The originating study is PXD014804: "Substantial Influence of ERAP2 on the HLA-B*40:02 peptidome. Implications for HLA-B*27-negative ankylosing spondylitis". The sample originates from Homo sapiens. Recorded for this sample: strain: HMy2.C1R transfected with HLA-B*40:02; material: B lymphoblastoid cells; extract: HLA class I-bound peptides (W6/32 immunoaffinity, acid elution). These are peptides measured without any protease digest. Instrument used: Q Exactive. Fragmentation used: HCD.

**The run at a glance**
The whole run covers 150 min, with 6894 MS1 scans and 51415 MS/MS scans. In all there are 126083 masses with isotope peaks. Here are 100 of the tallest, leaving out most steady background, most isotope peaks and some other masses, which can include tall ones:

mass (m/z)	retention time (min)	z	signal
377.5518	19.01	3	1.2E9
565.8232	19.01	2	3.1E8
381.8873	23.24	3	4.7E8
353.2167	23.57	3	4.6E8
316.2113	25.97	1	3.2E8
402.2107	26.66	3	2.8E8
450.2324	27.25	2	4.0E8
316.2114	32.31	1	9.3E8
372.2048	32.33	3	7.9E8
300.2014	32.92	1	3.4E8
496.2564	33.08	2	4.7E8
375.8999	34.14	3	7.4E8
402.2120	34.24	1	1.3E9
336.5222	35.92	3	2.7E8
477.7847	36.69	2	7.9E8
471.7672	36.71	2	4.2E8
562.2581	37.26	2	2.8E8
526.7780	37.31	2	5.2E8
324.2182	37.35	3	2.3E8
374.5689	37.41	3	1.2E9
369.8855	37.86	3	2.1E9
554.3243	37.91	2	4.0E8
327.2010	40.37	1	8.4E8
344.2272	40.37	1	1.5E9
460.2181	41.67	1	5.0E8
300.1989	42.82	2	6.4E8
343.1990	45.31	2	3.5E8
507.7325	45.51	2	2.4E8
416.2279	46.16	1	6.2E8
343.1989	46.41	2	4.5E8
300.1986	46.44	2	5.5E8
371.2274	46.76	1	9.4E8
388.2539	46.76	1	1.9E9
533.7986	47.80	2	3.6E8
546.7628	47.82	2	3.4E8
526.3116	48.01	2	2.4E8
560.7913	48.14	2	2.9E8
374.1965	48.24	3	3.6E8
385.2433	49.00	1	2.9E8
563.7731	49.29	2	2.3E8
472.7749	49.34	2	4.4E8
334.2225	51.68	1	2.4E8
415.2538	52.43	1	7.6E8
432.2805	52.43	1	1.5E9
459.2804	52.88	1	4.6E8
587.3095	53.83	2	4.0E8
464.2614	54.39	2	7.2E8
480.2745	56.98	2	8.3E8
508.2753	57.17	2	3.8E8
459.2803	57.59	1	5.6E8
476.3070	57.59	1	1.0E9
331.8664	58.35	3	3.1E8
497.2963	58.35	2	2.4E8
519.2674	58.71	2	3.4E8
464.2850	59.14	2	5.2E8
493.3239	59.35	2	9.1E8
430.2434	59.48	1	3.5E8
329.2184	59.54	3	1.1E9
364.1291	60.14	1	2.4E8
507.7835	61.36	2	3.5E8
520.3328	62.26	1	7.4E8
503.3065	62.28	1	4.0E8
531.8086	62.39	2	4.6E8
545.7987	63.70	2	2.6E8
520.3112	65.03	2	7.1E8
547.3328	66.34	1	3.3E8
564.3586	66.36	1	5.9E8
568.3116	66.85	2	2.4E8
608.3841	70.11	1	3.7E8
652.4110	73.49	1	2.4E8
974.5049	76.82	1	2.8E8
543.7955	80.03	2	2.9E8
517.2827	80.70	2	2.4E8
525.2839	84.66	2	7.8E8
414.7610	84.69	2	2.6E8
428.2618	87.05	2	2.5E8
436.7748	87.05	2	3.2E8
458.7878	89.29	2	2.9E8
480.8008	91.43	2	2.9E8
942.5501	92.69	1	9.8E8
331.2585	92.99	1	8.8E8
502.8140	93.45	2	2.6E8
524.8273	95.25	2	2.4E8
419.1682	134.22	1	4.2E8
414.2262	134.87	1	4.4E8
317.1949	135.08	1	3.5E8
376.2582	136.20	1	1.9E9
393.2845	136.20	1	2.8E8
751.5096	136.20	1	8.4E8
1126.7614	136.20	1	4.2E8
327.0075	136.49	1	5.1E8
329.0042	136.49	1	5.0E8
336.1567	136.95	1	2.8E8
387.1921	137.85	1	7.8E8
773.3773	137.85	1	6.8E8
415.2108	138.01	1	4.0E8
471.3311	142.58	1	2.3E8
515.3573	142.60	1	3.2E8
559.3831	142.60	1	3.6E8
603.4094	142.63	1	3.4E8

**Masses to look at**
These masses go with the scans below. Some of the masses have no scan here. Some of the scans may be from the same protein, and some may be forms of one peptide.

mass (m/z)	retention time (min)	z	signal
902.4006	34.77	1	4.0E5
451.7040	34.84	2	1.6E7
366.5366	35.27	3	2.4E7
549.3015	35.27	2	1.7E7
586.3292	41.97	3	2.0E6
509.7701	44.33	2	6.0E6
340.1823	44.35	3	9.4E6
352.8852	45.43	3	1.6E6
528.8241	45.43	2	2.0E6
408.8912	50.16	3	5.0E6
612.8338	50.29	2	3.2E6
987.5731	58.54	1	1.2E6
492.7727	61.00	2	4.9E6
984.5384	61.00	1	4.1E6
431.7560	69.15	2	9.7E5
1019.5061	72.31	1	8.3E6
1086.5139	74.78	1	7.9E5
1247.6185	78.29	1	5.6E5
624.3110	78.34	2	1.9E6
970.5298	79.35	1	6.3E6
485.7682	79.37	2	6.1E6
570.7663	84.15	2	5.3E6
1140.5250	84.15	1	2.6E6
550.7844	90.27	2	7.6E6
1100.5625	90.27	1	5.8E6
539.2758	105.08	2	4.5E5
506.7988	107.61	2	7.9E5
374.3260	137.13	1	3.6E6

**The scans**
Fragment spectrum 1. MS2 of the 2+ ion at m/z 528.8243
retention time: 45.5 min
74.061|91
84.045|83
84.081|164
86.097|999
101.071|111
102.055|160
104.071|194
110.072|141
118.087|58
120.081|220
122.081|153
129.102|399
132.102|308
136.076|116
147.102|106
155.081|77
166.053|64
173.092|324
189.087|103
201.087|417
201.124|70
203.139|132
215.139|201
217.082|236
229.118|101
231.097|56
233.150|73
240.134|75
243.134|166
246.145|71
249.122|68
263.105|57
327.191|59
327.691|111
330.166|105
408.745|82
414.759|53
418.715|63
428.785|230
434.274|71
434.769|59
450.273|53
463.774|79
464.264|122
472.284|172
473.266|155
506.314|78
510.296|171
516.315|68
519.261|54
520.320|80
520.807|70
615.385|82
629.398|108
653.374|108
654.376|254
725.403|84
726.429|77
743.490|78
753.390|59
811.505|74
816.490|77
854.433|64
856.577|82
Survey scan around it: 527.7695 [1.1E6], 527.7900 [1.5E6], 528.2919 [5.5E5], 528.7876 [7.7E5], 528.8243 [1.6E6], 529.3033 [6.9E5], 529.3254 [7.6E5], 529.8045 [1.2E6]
Putative peptide: AELKKQLNL
Confidence: 99%
Peak identities: [(132.102, "y1"), (246.145, "y2"), (615.385, "y5"), (428.785, "y7(2+)"), (201.087, "b2"), (811.505, "b7"), (229.118, "y2-17"), (173.092, "a2"), (520.320, "prec-17(2+)"), (84.045, "imm(E-18)"), (84.081, "imm(K-17)"), (86.097, "imm(L/I)"), (101.071, "imm(Q)"), (102.055, "imm(E)")]

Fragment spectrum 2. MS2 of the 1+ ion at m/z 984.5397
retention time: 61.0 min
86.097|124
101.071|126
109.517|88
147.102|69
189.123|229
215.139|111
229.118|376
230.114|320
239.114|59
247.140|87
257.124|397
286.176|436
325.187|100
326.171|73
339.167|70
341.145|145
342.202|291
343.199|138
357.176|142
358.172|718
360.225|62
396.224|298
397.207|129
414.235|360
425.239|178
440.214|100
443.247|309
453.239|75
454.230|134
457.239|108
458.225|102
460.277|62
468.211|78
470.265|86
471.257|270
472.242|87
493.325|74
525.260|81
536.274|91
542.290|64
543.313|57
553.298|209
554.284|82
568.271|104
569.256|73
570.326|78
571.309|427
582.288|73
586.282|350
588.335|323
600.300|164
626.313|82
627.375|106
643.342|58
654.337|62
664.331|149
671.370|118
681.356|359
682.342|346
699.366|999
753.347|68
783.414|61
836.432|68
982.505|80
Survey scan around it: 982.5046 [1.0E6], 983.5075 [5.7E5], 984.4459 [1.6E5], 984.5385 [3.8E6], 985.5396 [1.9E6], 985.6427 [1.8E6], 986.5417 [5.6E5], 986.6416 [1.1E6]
Putative peptide: VEITQQPGL
Confidence: 99%
Peak identities: [(189.123, "y2"), (286.176, "y3"), (414.235, "y4"), (542.290, "y5"), (643.342, "y6"), (229.118, "b2"), (342.202, "b3"), (443.247, "b4"), (571.309, "b5"), (699.366, "b6"), (396.224, "y4-18"), (397.207, "y4-17"), (626.313, "y6-17"), (425.239, "b4-18"), (553.298, "b5-18"), (554.284, "b5-17"), (681.356, "b6-18"), (682.342, "b6-17"), (543.313, "a5"), (671.370, "a6"), (215.139, "int. IT"), (230.114, "int. TQ"), (257.124, "int. QQ"), (325.187, "int. ITQ-18"), (343.199, "int. ITQ"), (358.172, "int. TQQ"), (471.257, "int. ITQQ"), (472.242, "int. EITQ"), (86.097, "imm(L/I)"), (101.071, "imm(Q)")]

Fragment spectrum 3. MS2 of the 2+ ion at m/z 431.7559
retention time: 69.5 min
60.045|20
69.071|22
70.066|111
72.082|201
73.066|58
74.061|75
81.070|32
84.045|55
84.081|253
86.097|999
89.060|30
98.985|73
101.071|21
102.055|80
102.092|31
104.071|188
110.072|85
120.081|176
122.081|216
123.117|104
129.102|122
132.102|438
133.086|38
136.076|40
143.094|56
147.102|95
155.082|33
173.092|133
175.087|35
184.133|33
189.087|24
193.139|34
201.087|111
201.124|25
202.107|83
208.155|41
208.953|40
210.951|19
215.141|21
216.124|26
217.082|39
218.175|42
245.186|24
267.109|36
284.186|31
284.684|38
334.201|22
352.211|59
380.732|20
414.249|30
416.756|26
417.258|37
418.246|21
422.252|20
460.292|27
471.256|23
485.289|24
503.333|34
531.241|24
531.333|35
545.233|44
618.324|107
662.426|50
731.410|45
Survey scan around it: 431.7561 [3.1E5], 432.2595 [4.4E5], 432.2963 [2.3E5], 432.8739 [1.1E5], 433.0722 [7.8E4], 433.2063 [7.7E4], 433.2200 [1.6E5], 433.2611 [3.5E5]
Putative peptide: AEAKAFIL
Confidence: 90%
Peak identities: [(132.102, "y1"), (245.186, "y2"), (662.426, "y6"), (201.087, "b2"), (471.256, "b5"), (618.324, "b6"), (731.410, "b7"), (173.092, "a2"), (418.246, "int. AKAF"), (460.292, "int. KAFI"), (84.045, "imm(E-18)"), (84.081, "imm(K-17)"), (86.097, "imm(L/I)"), (102.055, "imm(E)"), (120.081, "imm(F)")]

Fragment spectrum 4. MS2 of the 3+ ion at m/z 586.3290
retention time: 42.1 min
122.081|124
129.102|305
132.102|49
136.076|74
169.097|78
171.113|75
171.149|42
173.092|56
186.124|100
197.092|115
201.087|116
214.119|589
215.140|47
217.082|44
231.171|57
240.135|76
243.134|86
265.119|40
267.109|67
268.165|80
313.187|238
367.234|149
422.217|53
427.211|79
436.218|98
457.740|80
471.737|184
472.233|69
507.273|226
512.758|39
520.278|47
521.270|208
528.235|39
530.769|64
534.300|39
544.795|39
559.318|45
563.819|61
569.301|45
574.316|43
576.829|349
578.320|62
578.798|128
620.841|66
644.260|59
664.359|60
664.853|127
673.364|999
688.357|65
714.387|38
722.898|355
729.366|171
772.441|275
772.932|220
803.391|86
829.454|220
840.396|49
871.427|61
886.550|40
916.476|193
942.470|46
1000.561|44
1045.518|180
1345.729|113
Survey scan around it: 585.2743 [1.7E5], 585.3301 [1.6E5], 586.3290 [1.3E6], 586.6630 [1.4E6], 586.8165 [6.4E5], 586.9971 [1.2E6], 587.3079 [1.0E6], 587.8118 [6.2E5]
Putative peptide: VNVVPTFGKKKGPNANS
Confidence: 90%
Peak identities: [(1000.561, "y10"), (574.316, "y11(2+)"), (1345.729, "y13"), (673.364, "y13(2+)"), (722.898, "y14(2+)"), (772.441, "y15(2+)"), (829.454, "y16(2+)"), (214.119, "b2"), (313.187, "b3"), (664.359, "y13-18(2+)"), (664.853, "y13-17(2+)"), (714.387, "y14-17(2+)"), (197.092, "b2-17"), (186.124, "a2")]
Probable second peptide in the scan: KELDTDRPSL, 2+, precursor 587.31. Ions: y1 132.102, y6 688.357, y7 803.391, y8 916.476, y9 1045.518

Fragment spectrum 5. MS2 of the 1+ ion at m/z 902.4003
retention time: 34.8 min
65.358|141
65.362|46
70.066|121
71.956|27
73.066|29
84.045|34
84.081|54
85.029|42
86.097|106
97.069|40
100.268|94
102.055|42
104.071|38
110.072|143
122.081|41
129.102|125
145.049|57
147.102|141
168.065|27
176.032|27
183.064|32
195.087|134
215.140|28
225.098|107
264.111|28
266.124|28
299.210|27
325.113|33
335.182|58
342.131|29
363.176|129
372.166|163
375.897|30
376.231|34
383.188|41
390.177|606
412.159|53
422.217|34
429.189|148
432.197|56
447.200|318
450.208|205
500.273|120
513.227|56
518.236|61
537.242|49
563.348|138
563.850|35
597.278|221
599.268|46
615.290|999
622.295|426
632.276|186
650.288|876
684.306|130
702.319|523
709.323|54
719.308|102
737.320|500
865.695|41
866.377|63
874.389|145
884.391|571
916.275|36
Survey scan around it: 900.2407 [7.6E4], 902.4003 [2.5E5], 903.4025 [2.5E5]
Putative peptide: AESPAGHSF
Confidence: 99%
Peak identities: [(390.177, "y3"), (447.200, "y4"), (518.236, "y5"), (615.290, "y6"), (702.319, "y7"), (513.227, "b6"), (650.288, "b7"), (737.320, "b8"), (372.166, "y3-18"), (429.189, "y4-18"), (597.278, "y6-18"), (684.306, "y7-18"), (632.276, "b7-18"), (719.308, "b8-18"), (622.295, "a7"), (709.323, "a8"), (884.391, "prec-18"), (195.087, "int. GH"), (225.098, "int. HS"), (266.124, "int. AGH"), (363.176, "int. PAGH"), (450.208, "int. PAGHS"), (70.066, "imm(P)"), (84.045, "imm(E-18)"), (102.055, "imm(E)"), (110.072, "imm(H)")]

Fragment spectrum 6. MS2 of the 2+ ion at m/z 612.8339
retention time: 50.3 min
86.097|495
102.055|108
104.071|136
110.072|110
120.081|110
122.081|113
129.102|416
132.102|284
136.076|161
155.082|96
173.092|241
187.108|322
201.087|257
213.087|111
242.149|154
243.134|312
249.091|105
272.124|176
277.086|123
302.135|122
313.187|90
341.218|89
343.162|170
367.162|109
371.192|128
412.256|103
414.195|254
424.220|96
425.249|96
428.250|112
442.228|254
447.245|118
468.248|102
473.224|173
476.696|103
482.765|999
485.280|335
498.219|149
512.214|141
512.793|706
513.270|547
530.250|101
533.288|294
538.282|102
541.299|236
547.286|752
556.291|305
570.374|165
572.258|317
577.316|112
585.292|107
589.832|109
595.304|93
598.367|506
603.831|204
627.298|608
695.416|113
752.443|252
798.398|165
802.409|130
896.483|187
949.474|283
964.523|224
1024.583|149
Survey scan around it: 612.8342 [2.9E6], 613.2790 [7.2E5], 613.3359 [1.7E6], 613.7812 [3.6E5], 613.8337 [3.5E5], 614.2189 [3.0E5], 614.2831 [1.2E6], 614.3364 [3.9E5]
Putative peptide: AEKRLPGPDEL
Confidence: 99%
Peak identities: [(132.102, "y1"), (473.224, "y4"), (530.250, "y5"), (627.298, "y6"), (896.483, "y8"), (1024.583, "y9"), (512.793, "y9(2+)"), (577.316, "y10(2+)"), (201.087, "b2"), (485.280, "b4"), (598.367, "b5"), (695.416, "b6"), (752.443, "b7"), (425.249, "b8(2+)"), (964.523, "b9"), (482.765, "b9(2+)"), (547.286, "b10(2+)"), (243.134, "y2-18"), (538.282, "b10-18(2+)"), (173.092, "a2"), (570.374, "a5"), (603.831, "prec-18(2+)"), (155.082, "int. PG"), (213.087, "int. PD"), (367.162, "int. PGPD"), (86.097, "imm(L/I)"), (102.055, "imm(E)")]

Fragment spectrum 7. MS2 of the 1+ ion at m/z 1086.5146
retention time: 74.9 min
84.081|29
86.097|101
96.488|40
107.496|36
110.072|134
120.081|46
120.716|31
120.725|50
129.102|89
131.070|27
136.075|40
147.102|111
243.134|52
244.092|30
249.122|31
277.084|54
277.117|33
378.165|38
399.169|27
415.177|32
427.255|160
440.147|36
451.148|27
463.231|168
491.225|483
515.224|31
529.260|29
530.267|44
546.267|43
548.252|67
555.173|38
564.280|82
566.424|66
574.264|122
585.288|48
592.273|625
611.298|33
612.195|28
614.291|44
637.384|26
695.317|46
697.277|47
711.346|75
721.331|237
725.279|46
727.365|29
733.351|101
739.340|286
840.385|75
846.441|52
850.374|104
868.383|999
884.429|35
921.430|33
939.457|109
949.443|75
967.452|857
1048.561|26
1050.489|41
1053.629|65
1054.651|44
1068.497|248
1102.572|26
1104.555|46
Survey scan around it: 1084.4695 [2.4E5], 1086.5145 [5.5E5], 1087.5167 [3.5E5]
Putative peptide: [-17.0265]-QELHTFEVT
Confidence: 99%
Peak identities: [(733.351, "y6"), (846.441, "y7"), (491.225, "b4"), (592.273, "b5"), (739.340, "b6"), (868.383, "b7"), (967.452, "b8"), (574.264, "b5-18"), (721.331, "b6-18"), (850.374, "b7-18"), (949.443, "b8-18"), (463.231, "a4"), (564.280, "a5"), (711.346, "a6"), (840.385, "a7"), (939.457, "a8"), (1068.497, "prec-18"), (243.134, "int. EL"), (249.122, "int. TF"), (277.117, "int. FE"), (378.165, "int. TFE"), (515.224, "int. HTFE"), (86.097, "imm(L/I)"), (110.072, "imm(H)"), (120.081, "imm(F)")]

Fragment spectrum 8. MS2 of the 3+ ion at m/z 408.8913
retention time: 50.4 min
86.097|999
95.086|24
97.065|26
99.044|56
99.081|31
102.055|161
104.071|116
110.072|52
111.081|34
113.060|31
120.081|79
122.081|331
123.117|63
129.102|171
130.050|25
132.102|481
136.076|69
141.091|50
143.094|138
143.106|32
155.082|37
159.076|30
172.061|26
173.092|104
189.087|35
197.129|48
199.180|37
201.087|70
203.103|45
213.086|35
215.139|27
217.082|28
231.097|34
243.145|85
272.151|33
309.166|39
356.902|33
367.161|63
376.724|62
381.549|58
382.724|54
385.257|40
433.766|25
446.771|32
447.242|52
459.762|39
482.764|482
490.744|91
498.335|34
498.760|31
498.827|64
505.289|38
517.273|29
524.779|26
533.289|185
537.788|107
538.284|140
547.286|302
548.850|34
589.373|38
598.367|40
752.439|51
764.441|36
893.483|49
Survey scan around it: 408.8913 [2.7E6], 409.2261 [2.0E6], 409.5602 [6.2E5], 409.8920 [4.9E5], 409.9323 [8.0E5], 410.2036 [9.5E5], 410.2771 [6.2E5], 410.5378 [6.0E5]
The same neutral mass as scan 6, in a different charge state and at about the same time. Recurring here: scan 6's b2, b5, b7, b9(2+), b10(2+) and y1.
Putative peptide: AEKRLPGPDEL
Confidence: 99%
Peak identities: [(132.102, "y1"), (201.087, "b2"), (243.145, "b4(2+)"), (598.367, "b5"), (752.439, "b7"), (376.724, "b7(2+)"), (482.764, "b9(2+)"), (547.286, "b10(2+)"), (538.284, "b10-18(2+)"), (173.092, "a2"), (155.082, "int. PG"), (213.086, "int. PD"), (367.161, "int. PGPD"), (86.097, "imm(L/I)"), (102.055, "imm(E)")]

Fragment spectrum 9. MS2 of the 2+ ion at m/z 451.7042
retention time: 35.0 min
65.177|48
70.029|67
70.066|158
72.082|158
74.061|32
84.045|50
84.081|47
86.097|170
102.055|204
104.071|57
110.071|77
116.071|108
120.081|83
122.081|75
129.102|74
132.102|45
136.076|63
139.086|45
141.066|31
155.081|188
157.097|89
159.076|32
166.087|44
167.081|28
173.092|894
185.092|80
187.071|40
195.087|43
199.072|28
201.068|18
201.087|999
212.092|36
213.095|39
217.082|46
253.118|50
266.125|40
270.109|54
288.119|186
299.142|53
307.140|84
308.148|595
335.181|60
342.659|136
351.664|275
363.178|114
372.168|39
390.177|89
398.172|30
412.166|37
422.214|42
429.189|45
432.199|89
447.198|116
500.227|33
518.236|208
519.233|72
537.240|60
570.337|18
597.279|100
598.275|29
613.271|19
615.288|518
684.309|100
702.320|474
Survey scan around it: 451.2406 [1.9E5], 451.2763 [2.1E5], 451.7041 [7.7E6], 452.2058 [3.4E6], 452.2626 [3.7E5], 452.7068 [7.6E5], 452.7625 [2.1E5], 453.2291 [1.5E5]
Same neutral mass as scan 5, at another charge and at about the same time. Shared peaks include scan 5's y3, y4, y5, y6 and y7.
Putative peptide: AESPAGHSF
Confidence: 99%
Peak identities: [(166.087, "y1"), (253.118, "y2"), (390.177, "y3"), (447.198, "y4"), (518.236, "y5"), (615.288, "y6"), (308.148, "y6(2+)"), (702.320, "y7"), (351.664, "y7(2+)"), (201.087, "b2"), (288.119, "b3"), (372.168, "y3-18"), (429.189, "y4-18"), (500.227, "y5-18"), (597.279, "y6-18"), (299.142, "y6-18(2+)"), (684.309, "y7-18"), (342.659, "y7-18(2+)"), (270.109, "b3-18"), (173.092, "a2"), (157.097, "int. SP-28"), (167.081, "int. SP-18"), (185.092, "int. SP"), (195.087, "int. GH"), (199.072, "int. ES-18"), (217.082, "int. ES"), (266.125, "int. AGH"), (363.178, "int. PAGH"), (70.066, "imm(P)"), (84.045, "imm(E-18)"), (102.055, "imm(E)"), (110.071, "imm(H)"), (120.081, "imm(F)")]

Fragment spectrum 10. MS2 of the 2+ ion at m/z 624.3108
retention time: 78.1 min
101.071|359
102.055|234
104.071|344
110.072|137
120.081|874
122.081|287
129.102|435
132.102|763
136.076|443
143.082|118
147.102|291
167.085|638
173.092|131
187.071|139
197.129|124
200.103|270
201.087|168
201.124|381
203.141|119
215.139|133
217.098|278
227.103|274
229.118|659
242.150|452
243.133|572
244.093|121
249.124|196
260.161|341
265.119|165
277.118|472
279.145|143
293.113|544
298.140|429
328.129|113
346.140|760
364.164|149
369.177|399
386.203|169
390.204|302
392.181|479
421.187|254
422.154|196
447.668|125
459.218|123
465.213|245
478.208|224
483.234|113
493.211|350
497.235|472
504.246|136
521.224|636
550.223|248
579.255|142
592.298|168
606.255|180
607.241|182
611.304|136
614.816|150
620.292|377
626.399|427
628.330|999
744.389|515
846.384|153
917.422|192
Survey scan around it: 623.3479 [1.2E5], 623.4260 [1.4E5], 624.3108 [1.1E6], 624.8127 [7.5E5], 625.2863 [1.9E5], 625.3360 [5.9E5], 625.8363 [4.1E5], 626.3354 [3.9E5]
Putative peptide: VEYEVPEAAQL
Confidence: 99%
Peak identities: [(132.102, "y1"), (260.161, "y2"), (628.330, "y6"), (229.118, "b2"), (392.181, "b3"), (521.224, "b4"), (620.292, "b5"), (846.384, "b7"), (917.422, "b8"), (242.150, "y2-18"), (243.133, "y2-17"), (611.304, "y6-17"), (201.124, "a2"), (592.298, "a5"), (298.140, "int. PEA"), (369.177, "int. PEAA"), (422.154, "int. EYE"), (497.235, "int. PEAAQ"), (101.071, "imm(Q)"), (102.055, "imm(E)"), (136.076, "imm(Y)")]

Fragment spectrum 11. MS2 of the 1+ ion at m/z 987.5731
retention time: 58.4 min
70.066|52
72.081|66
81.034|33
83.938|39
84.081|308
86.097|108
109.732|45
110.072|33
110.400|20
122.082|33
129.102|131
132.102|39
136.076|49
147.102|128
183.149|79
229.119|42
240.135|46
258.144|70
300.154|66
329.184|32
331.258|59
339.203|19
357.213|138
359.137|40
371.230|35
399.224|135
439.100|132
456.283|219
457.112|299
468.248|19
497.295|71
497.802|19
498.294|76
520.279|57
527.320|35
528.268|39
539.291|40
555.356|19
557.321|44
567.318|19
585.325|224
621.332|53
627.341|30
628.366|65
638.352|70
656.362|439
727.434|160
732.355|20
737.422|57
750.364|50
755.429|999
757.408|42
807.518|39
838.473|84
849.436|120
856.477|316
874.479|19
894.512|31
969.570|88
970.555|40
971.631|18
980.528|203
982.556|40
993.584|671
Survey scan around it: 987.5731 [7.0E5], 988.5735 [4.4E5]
Putative peptide: KEVVEAVTI
Confidence: 99%
Peak identities: [(132.102, "y1"), (258.144, "b2"), (357.213, "b3"), (456.283, "b4"), (585.325, "b5"), (656.362, "b6"), (755.429, "b7"), (856.477, "b8"), (567.318, "b5-18"), (638.352, "b6-18"), (737.422, "b7-18"), (838.473, "b8-18"), (628.366, "a6"), (727.434, "a7"), (969.570, "prec-18"), (970.555, "prec-17"), (229.119, "int. EV"), (300.154, "int. VEA"), (399.224, "int. VVEA"), (72.081, "imm(V)"), (84.081, "imm(K-17)"), (86.097, "imm(L/I)")]

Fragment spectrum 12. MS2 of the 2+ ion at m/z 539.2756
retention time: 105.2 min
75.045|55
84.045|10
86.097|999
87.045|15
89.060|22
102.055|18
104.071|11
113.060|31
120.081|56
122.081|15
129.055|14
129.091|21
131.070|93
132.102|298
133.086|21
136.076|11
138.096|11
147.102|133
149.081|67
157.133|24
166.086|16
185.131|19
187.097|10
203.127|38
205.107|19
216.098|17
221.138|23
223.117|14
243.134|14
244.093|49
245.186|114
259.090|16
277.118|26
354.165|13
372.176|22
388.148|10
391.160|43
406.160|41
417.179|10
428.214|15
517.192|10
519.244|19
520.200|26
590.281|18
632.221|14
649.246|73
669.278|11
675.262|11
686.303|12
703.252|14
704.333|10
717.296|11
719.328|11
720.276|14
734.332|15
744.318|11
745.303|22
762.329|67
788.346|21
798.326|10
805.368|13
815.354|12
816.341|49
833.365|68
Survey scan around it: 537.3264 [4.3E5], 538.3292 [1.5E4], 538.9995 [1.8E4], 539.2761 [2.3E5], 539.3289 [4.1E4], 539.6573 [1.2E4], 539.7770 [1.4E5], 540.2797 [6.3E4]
Putative peptide: NEFEELAIL
Confidence: 98%
Peak identities: [(132.102, "y1"), (245.186, "y2"), (244.093, "b2"), (391.160, "b3"), (520.200, "b4"), (649.246, "b5"), (762.329, "b6"), (833.365, "b7"), (632.221, "b5-17"), (744.318, "b6-18"), (745.303, "b6-17"), (815.354, "b7-18"), (816.341, "b7-17"), (216.098, "a2"), (734.332, "a6"), (805.368, "a7"), (243.134, "int. EL"), (259.090, "int. EE"), (277.118, "int. EF"), (354.165, "int. EEL-18"), (372.176, "int. EEL"), (388.148, "int. EFE-18"), (406.160, "int. EFE"), (519.244, "int. FEEL"), (84.045, "imm(E-18)"), (86.097, "imm(L/I)"), (102.055, "imm(E)"), (120.081, "imm(F)")]

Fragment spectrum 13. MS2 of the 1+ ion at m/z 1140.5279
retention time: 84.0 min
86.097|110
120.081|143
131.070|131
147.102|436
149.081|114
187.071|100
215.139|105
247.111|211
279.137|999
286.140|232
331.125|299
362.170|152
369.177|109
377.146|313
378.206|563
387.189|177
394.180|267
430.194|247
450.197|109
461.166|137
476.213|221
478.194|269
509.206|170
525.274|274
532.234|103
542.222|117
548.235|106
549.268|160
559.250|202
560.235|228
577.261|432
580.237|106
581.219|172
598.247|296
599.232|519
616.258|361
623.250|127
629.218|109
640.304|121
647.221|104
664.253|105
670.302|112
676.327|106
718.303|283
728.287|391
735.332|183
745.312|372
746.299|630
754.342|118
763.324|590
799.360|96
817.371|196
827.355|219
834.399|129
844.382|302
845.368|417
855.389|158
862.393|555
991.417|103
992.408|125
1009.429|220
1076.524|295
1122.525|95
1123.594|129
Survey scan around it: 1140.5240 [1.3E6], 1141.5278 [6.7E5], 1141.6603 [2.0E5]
Putative peptide: GEVTNDFVM[+15.9949]L
Confidence: 99%
Peak identities: [(279.137, "y2"), (378.206, "y3"), (525.274, "y4"), (640.304, "y5"), (754.342, "y6"), (855.389, "y7"), (187.071, "b2"), (286.140, "b3"), (387.189, "b4"), (616.258, "b6"), (763.324, "b7"), (862.393, "b8"), (1009.429, "b9"), (215.139, "y2-64"), (598.247, "b6-18"), (599.232, "b6-17"), (745.312, "b7-18"), (746.299, "b7-17"), (844.382, "b8-18"), (845.368, "b8-17"), (991.417, "b9-18"), (992.408, "b9-17"), (735.332, "a7"), (834.399, "a8"), (1076.524, "prec-64"), (247.111, "int. VM[+15.9949]"), (331.125, "int. TND"), (362.170, "int. DFV"), (377.146, "int. NDF"), (394.180, "int. FVM[+15.9949]"), (430.194, "int. VTND"), (476.213, "int. NDFV"), (478.194, "int. TNDF"), (509.206, "int. DFVM[+15.9949]"), (86.097, "imm(L/I)"), (120.081, "imm(F)")]

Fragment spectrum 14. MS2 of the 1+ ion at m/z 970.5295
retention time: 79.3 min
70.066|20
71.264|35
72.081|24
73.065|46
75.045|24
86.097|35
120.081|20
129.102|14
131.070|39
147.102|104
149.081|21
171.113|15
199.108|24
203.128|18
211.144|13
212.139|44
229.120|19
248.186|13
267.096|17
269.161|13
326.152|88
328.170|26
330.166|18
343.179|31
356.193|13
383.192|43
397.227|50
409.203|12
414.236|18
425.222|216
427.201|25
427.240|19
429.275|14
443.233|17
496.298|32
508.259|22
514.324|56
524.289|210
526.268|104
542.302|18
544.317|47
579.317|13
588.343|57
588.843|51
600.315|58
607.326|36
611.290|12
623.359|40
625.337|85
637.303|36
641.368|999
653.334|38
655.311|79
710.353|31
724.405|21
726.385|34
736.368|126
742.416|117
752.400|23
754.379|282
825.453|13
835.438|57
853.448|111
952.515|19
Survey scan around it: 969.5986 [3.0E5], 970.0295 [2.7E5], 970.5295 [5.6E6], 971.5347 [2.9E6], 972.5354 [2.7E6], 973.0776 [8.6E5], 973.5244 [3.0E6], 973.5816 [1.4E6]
Putative peptide: VETPPMVVV
Confidence: 99%
Peak identities: [(544.317, "y5"), (641.368, "y6"), (742.416, "y7"), (229.120, "b2"), (330.166, "b3"), (655.311, "b6"), (754.379, "b7"), (853.448, "b8"), (724.405, "y7-18"), (637.303, "b6-18"), (736.368, "b7-18"), (835.438, "b8-18"), (726.385, "a7"), (825.453, "a8"), (952.515, "prec-18"), (171.113, "int. TP-28"), (199.108, "int. TP"), (326.152, "int. PPM"), (328.170, "int. PMV"), (425.222, "int. PPMV"), (427.201, "int. TPPM"), (427.240, "int. PMVV"), (524.289, "int. PPMVV"), (70.066, "imm(P)"), (72.081, "imm(V)")]

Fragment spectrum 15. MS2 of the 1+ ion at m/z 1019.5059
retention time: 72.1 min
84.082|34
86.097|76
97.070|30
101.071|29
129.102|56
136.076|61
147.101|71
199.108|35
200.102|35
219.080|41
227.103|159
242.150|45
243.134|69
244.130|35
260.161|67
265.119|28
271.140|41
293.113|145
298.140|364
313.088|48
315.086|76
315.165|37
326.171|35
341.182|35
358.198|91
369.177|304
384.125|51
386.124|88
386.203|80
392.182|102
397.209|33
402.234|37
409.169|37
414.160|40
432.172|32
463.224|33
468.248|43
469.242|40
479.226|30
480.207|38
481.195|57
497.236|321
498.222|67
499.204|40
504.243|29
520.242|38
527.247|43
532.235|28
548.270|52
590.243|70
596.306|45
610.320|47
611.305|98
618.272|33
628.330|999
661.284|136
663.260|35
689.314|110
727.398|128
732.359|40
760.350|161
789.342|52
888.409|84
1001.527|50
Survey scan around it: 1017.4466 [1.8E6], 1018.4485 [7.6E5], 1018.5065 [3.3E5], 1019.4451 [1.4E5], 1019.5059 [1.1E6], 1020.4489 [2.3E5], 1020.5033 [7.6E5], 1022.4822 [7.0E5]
Against scan 10, this peptide measures about 228.11 Da lighter. The peaks in common include scan 10's y2 and y6. Shifted by that mass: that scan's b4 to 293.113 (b2 here), b5 to 392.182 (b3 here), b7 to 618.272 (b5 here), b8 to 689.314 (b6 here).
Putative peptide: YEVPEAAQL
Confidence: 99%
Peak identities: [(260.161, "y2"), (402.234, "y4"), (628.330, "y6"), (727.398, "y7"), (293.113, "b2"), (392.182, "b3"), (618.272, "b5"), (689.314, "b6"), (760.350, "b7"), (888.409, "b8"), (242.150, "y2-18"), (610.320, "y6-18"), (611.305, "y6-17"), (265.119, "a2"), (732.359, "a7"), (271.140, "int. AAQ"), (298.140, "int. PEA"), (326.171, "int. EVP"), (369.177, "int. PEAA"), (397.209, "int. VPEA"), (497.236, "int. PEAAQ"), (86.097, "imm(L/I)"), (101.071, "imm(Q)"), (136.076, "imm(Y)")]

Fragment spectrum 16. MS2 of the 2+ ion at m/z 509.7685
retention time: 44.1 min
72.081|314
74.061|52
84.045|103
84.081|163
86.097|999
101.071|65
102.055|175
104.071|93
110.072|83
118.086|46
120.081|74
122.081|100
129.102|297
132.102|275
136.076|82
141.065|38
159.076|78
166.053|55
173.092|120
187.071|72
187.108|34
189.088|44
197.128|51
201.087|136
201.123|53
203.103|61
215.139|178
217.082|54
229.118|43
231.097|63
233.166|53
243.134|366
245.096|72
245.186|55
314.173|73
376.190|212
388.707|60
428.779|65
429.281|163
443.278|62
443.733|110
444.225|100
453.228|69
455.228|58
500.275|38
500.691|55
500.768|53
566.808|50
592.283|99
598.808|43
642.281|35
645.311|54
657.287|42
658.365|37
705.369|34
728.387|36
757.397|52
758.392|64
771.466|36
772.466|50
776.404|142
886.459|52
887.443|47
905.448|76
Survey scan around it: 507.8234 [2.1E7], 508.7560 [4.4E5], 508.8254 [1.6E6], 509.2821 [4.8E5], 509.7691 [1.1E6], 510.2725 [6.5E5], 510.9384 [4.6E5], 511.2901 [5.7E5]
Putative peptide: IEALHGHEL
Confidence: 99%
Peak identities: [(132.102, "y1"), (455.228, "y4"), (592.283, "y5"), (705.369, "y6"), (776.404, "y7"), (388.707, "y7(2+)"), (905.448, "y8"), (453.228, "y8(2+)"), (243.134, "b2"), (314.173, "b3"), (758.392, "b7"), (887.443, "b8"), (444.225, "b8(2+)"), (215.139, "a2"), (500.768, "prec-18(2+)"), (173.092, "int. EA-28"), (201.087, "int. EA"), (84.045, "imm(E-18)"), (86.097, "imm(L/I)"), (102.055, "imm(E)"), (110.072, "imm(H)")]

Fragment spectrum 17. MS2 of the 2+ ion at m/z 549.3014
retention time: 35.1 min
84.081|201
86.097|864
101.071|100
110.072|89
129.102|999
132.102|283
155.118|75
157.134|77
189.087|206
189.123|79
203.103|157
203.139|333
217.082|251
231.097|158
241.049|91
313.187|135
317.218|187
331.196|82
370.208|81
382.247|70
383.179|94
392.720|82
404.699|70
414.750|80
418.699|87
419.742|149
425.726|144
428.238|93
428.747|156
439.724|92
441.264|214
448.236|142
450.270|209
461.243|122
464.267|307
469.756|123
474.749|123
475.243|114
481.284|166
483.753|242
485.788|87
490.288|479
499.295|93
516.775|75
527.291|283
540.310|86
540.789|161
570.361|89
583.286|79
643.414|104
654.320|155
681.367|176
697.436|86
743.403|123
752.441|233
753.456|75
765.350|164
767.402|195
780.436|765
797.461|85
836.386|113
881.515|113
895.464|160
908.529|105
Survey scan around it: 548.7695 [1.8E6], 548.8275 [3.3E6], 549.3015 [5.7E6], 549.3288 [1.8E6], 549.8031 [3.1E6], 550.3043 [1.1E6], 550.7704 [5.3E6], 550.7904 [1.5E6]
Putative peptide: SETHKAIQAL
Confidence: 99%
Peak identities: [(132.102, "y1"), (203.139, "y2"), (331.196, "y3"), (643.414, "y6"), (881.515, "y8"), (441.264, "y8(2+)"), (217.082, "b2"), (583.286, "b5"), (654.320, "b6"), (767.402, "b7"), (895.464, "b8"), (448.236, "b8(2+)"), (483.753, "b9(2+)"), (313.187, "y3-18"), (439.724, "b8-17(2+)"), (474.749, "b9-18(2+)"), (475.243, "b9-17(2+)"), (189.087, "a2"), (540.789, "prec-17(2+)"), (84.081, "imm(K-17)"), (86.097, "imm(L/I)"), (101.071, "imm(Q)"), (110.072, "imm(H)")]

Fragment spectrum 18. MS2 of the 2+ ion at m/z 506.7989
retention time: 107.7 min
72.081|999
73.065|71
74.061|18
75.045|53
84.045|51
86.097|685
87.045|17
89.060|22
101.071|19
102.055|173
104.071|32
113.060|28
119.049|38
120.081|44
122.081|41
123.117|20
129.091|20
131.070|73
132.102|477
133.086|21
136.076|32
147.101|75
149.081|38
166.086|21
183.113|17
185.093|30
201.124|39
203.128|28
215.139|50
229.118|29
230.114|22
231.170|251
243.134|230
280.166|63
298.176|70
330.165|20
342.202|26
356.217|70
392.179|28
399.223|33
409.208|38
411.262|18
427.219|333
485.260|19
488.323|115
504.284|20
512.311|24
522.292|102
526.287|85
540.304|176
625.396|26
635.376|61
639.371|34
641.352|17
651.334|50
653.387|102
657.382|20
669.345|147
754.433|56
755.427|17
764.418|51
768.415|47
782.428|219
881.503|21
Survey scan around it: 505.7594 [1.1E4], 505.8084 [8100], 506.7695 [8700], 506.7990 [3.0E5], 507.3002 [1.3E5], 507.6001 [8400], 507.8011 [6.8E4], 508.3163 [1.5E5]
Putative peptide: IELPSLEVL
Confidence: 99%
Peak identities: [(132.102, "y1"), (231.170, "y2"), (657.382, "y6"), (243.134, "b2"), (356.217, "b3"), (540.304, "b5"), (653.387, "b6"), (782.428, "b7"), (881.503, "b8"), (342.202, "y3-18"), (639.371, "y6-18"), (522.292, "b5-18"), (635.376, "b6-18"), (764.418, "b7-18"), (215.139, "a2"), (512.311, "a5"), (625.396, "a6"), (754.433, "a7"), (183.113, "int. SL-18"), (185.093, "int. PS"), (201.124, "int. SL"), (229.118, "int. EV"), (280.166, "int. LPS-18"), (298.176, "int. LPS"), (330.165, "int. SLE"), (411.262, "int. LPSL"), (427.219, "int. ELPS"), (526.287, "int. PSLEV"), (72.081, "imm(V)"), (84.045, "imm(E-18)"), (86.097, "imm(L/I)"), (102.055, "imm(E)")]

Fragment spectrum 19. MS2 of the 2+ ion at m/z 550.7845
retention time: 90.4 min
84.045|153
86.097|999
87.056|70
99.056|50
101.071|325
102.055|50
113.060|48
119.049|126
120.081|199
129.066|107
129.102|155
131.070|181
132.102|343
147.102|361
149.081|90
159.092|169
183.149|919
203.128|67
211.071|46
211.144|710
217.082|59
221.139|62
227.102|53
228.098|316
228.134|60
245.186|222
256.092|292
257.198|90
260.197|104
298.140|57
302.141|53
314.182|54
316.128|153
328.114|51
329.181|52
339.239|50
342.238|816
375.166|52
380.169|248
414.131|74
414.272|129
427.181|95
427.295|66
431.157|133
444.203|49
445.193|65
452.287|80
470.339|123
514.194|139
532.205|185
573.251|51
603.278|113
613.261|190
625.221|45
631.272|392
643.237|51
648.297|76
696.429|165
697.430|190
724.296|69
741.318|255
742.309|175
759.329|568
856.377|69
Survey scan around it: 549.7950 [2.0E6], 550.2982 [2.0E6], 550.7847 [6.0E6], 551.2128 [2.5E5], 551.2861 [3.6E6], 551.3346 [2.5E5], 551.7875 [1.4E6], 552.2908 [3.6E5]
Putative peptide: WEDTVQPLL
Confidence: 99%
Peak identities: [(132.102, "y1"), (245.186, "y2"), (342.238, "y3"), (316.128, "b2"), (431.157, "b3"), (532.205, "b4"), (631.272, "b5"), (759.329, "b6"), (856.377, "b7"), (452.287, "y4-18"), (514.194, "b4-18"), (613.261, "b5-18"), (741.318, "b6-18"), (742.309, "b6-17"), (603.278, "a5"), (183.149, "int. PL-28"), (211.144, "int. PL"), (217.082, "int. DT"), (228.134, "int. VQ"), (329.181, "int. TVQ"), (445.193, "int. EDTV"), (84.045, "imm(E-18)"), (86.097, "imm(L/I)"), (101.071, "imm(Q)"), (102.055, "imm(E)"), (159.092, "imm(W)")]

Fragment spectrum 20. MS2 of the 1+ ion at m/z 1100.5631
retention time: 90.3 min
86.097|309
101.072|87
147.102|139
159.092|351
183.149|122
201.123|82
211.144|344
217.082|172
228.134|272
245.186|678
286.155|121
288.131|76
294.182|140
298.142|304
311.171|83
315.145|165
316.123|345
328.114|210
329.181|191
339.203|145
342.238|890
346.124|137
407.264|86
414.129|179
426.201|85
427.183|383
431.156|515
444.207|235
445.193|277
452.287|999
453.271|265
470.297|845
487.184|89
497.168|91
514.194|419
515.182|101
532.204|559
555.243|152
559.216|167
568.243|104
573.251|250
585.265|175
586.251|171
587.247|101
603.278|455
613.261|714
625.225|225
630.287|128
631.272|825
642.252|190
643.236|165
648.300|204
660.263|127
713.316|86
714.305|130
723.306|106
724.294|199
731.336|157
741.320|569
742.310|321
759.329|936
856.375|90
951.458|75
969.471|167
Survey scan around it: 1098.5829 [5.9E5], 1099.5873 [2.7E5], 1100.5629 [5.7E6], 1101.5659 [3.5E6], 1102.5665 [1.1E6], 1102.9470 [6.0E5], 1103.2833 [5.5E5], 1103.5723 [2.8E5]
Same neutral mass as scan 19, at another charge and at about the same time. Shared peaks include scan 19's b3, b4, b5, b6, b7, y2 and y3.
Putative peptide: WEDTVQPLL
Confidence: 99%
Peak identities: [(245.186, "y2"), (342.238, "y3"), (470.297, "y4"), (431.156, "b3"), (532.204, "b4"), (631.272, "b5"), (759.329, "b6"), (856.375, "b7"), (969.471, "b8"), (452.287, "y4-18"), (453.271, "y4-17"), (514.194, "b4-18"), (613.261, "b5-18"), (741.320, "b6-18"), (742.310, "b6-17"), (951.458, "b8-18"), (288.131, "a2"), (603.278, "a5"), (731.336, "a6"), (183.149, "int. PL-28"), (201.123, "int. TV"), (211.144, "int. PL"), (217.082, "int. DT"), (228.134, "int. VQ"), (311.171, "int. TVQ-18"), (328.114, "int. EDT-18"), (329.181, "int. TVQ"), (339.203, "int. QPL"), (346.124, "int. EDT"), (444.207, "int. DTVQ"), (445.193, "int. EDTV"), (86.097, "imm(L/I)"), (101.072, "imm(Q)"), (159.092, "imm(W)")]

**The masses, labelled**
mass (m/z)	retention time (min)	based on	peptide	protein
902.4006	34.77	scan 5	AESPAGHSF	SMPD4
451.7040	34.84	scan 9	AESPAGHSF	SMPD4
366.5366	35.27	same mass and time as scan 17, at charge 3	SETHKAIQAL	PUF60
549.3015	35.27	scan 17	SETHKAIQAL	PUF60
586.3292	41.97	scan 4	VNVVPTFGKKKGPNANS	FAU
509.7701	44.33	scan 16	IEALHGHEL	RBM14
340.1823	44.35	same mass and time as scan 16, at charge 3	IEALHGHEL	RBM14
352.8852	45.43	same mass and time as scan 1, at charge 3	AELKKQLNL	EIF2AK1
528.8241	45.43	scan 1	AELKKQLNL	EIF2AK1
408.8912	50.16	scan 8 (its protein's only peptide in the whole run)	AEKRLPGPDEL	C1orf52 (rests on one peptide)
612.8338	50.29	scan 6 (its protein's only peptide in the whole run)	AEKRLPGPDEL	C1orf52 (rests on one peptide)
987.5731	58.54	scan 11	KEVVEAVTI	RPL3
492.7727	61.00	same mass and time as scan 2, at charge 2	VEITQQPGL	NCAPH2
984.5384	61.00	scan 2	VEITQQPGL	NCAPH2
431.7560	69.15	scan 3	AEAKAFIL	MAP3K5
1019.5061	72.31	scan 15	YEVPEAAQL	PUF60
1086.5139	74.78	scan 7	[-17.0265]-QELHTFEVT	FAU
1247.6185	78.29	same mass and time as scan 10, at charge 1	VEYEVPEAAQL	PUF60
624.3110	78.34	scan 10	VEYEVPEAAQL	PUF60
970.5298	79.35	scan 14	VETPPMVVV	RPL3
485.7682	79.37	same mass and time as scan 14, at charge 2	VETPPMVVV	RPL3
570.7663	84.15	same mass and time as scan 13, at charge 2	GEVTNDFVM[+15.9949]L	RPL3
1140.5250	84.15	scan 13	GEVTNDFVM[+15.9949]L	RPL3
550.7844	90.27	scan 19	WEDTVQPLL	NCAPH2
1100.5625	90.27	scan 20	WEDTVQPLL	NCAPH2
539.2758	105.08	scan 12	NEFEELAIL	EIF2AK1
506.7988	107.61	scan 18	IELPSLEVL	EIF2AK1
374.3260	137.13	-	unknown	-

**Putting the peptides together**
- Scans 1, 12 and 18: 3 peptides of Eukaryotic translation initiation factor 2-alpha kinase 1 (EIF2AK1, Q9BQI3). These scans cover residues 165-173, 249-257 and 605-613 of its 630 residues.
- Scans 2, 19 and 20: 2 peptides of Condensin-2 complex subunit H2 (NCAPH2, Q6IBW4). These scans cover residues 498-506 and 565-573 of its 605 residues.
- Scans 4 and 7: 2 peptides of Ubiquitin-like FUBI-ribosomal protein eS30 fusion protein (FAU, P62861). These scans cover residues 8-16 and 117-133 of its 133 residues.
- Scans 10, 15 and 17: 3 peptides of Poly(U)-binding-splicing factor PUF60 (PUF60, Q9UHX1). These scans cover residues 175-185 and 523-532 of its 559 residues.
- Scans 11, 13 and 14: 3 peptides of Large ribosomal subunit protein uL3 (RPL3, P39023). These scans cover residues 70-87 and 324-333 of its 403 residues.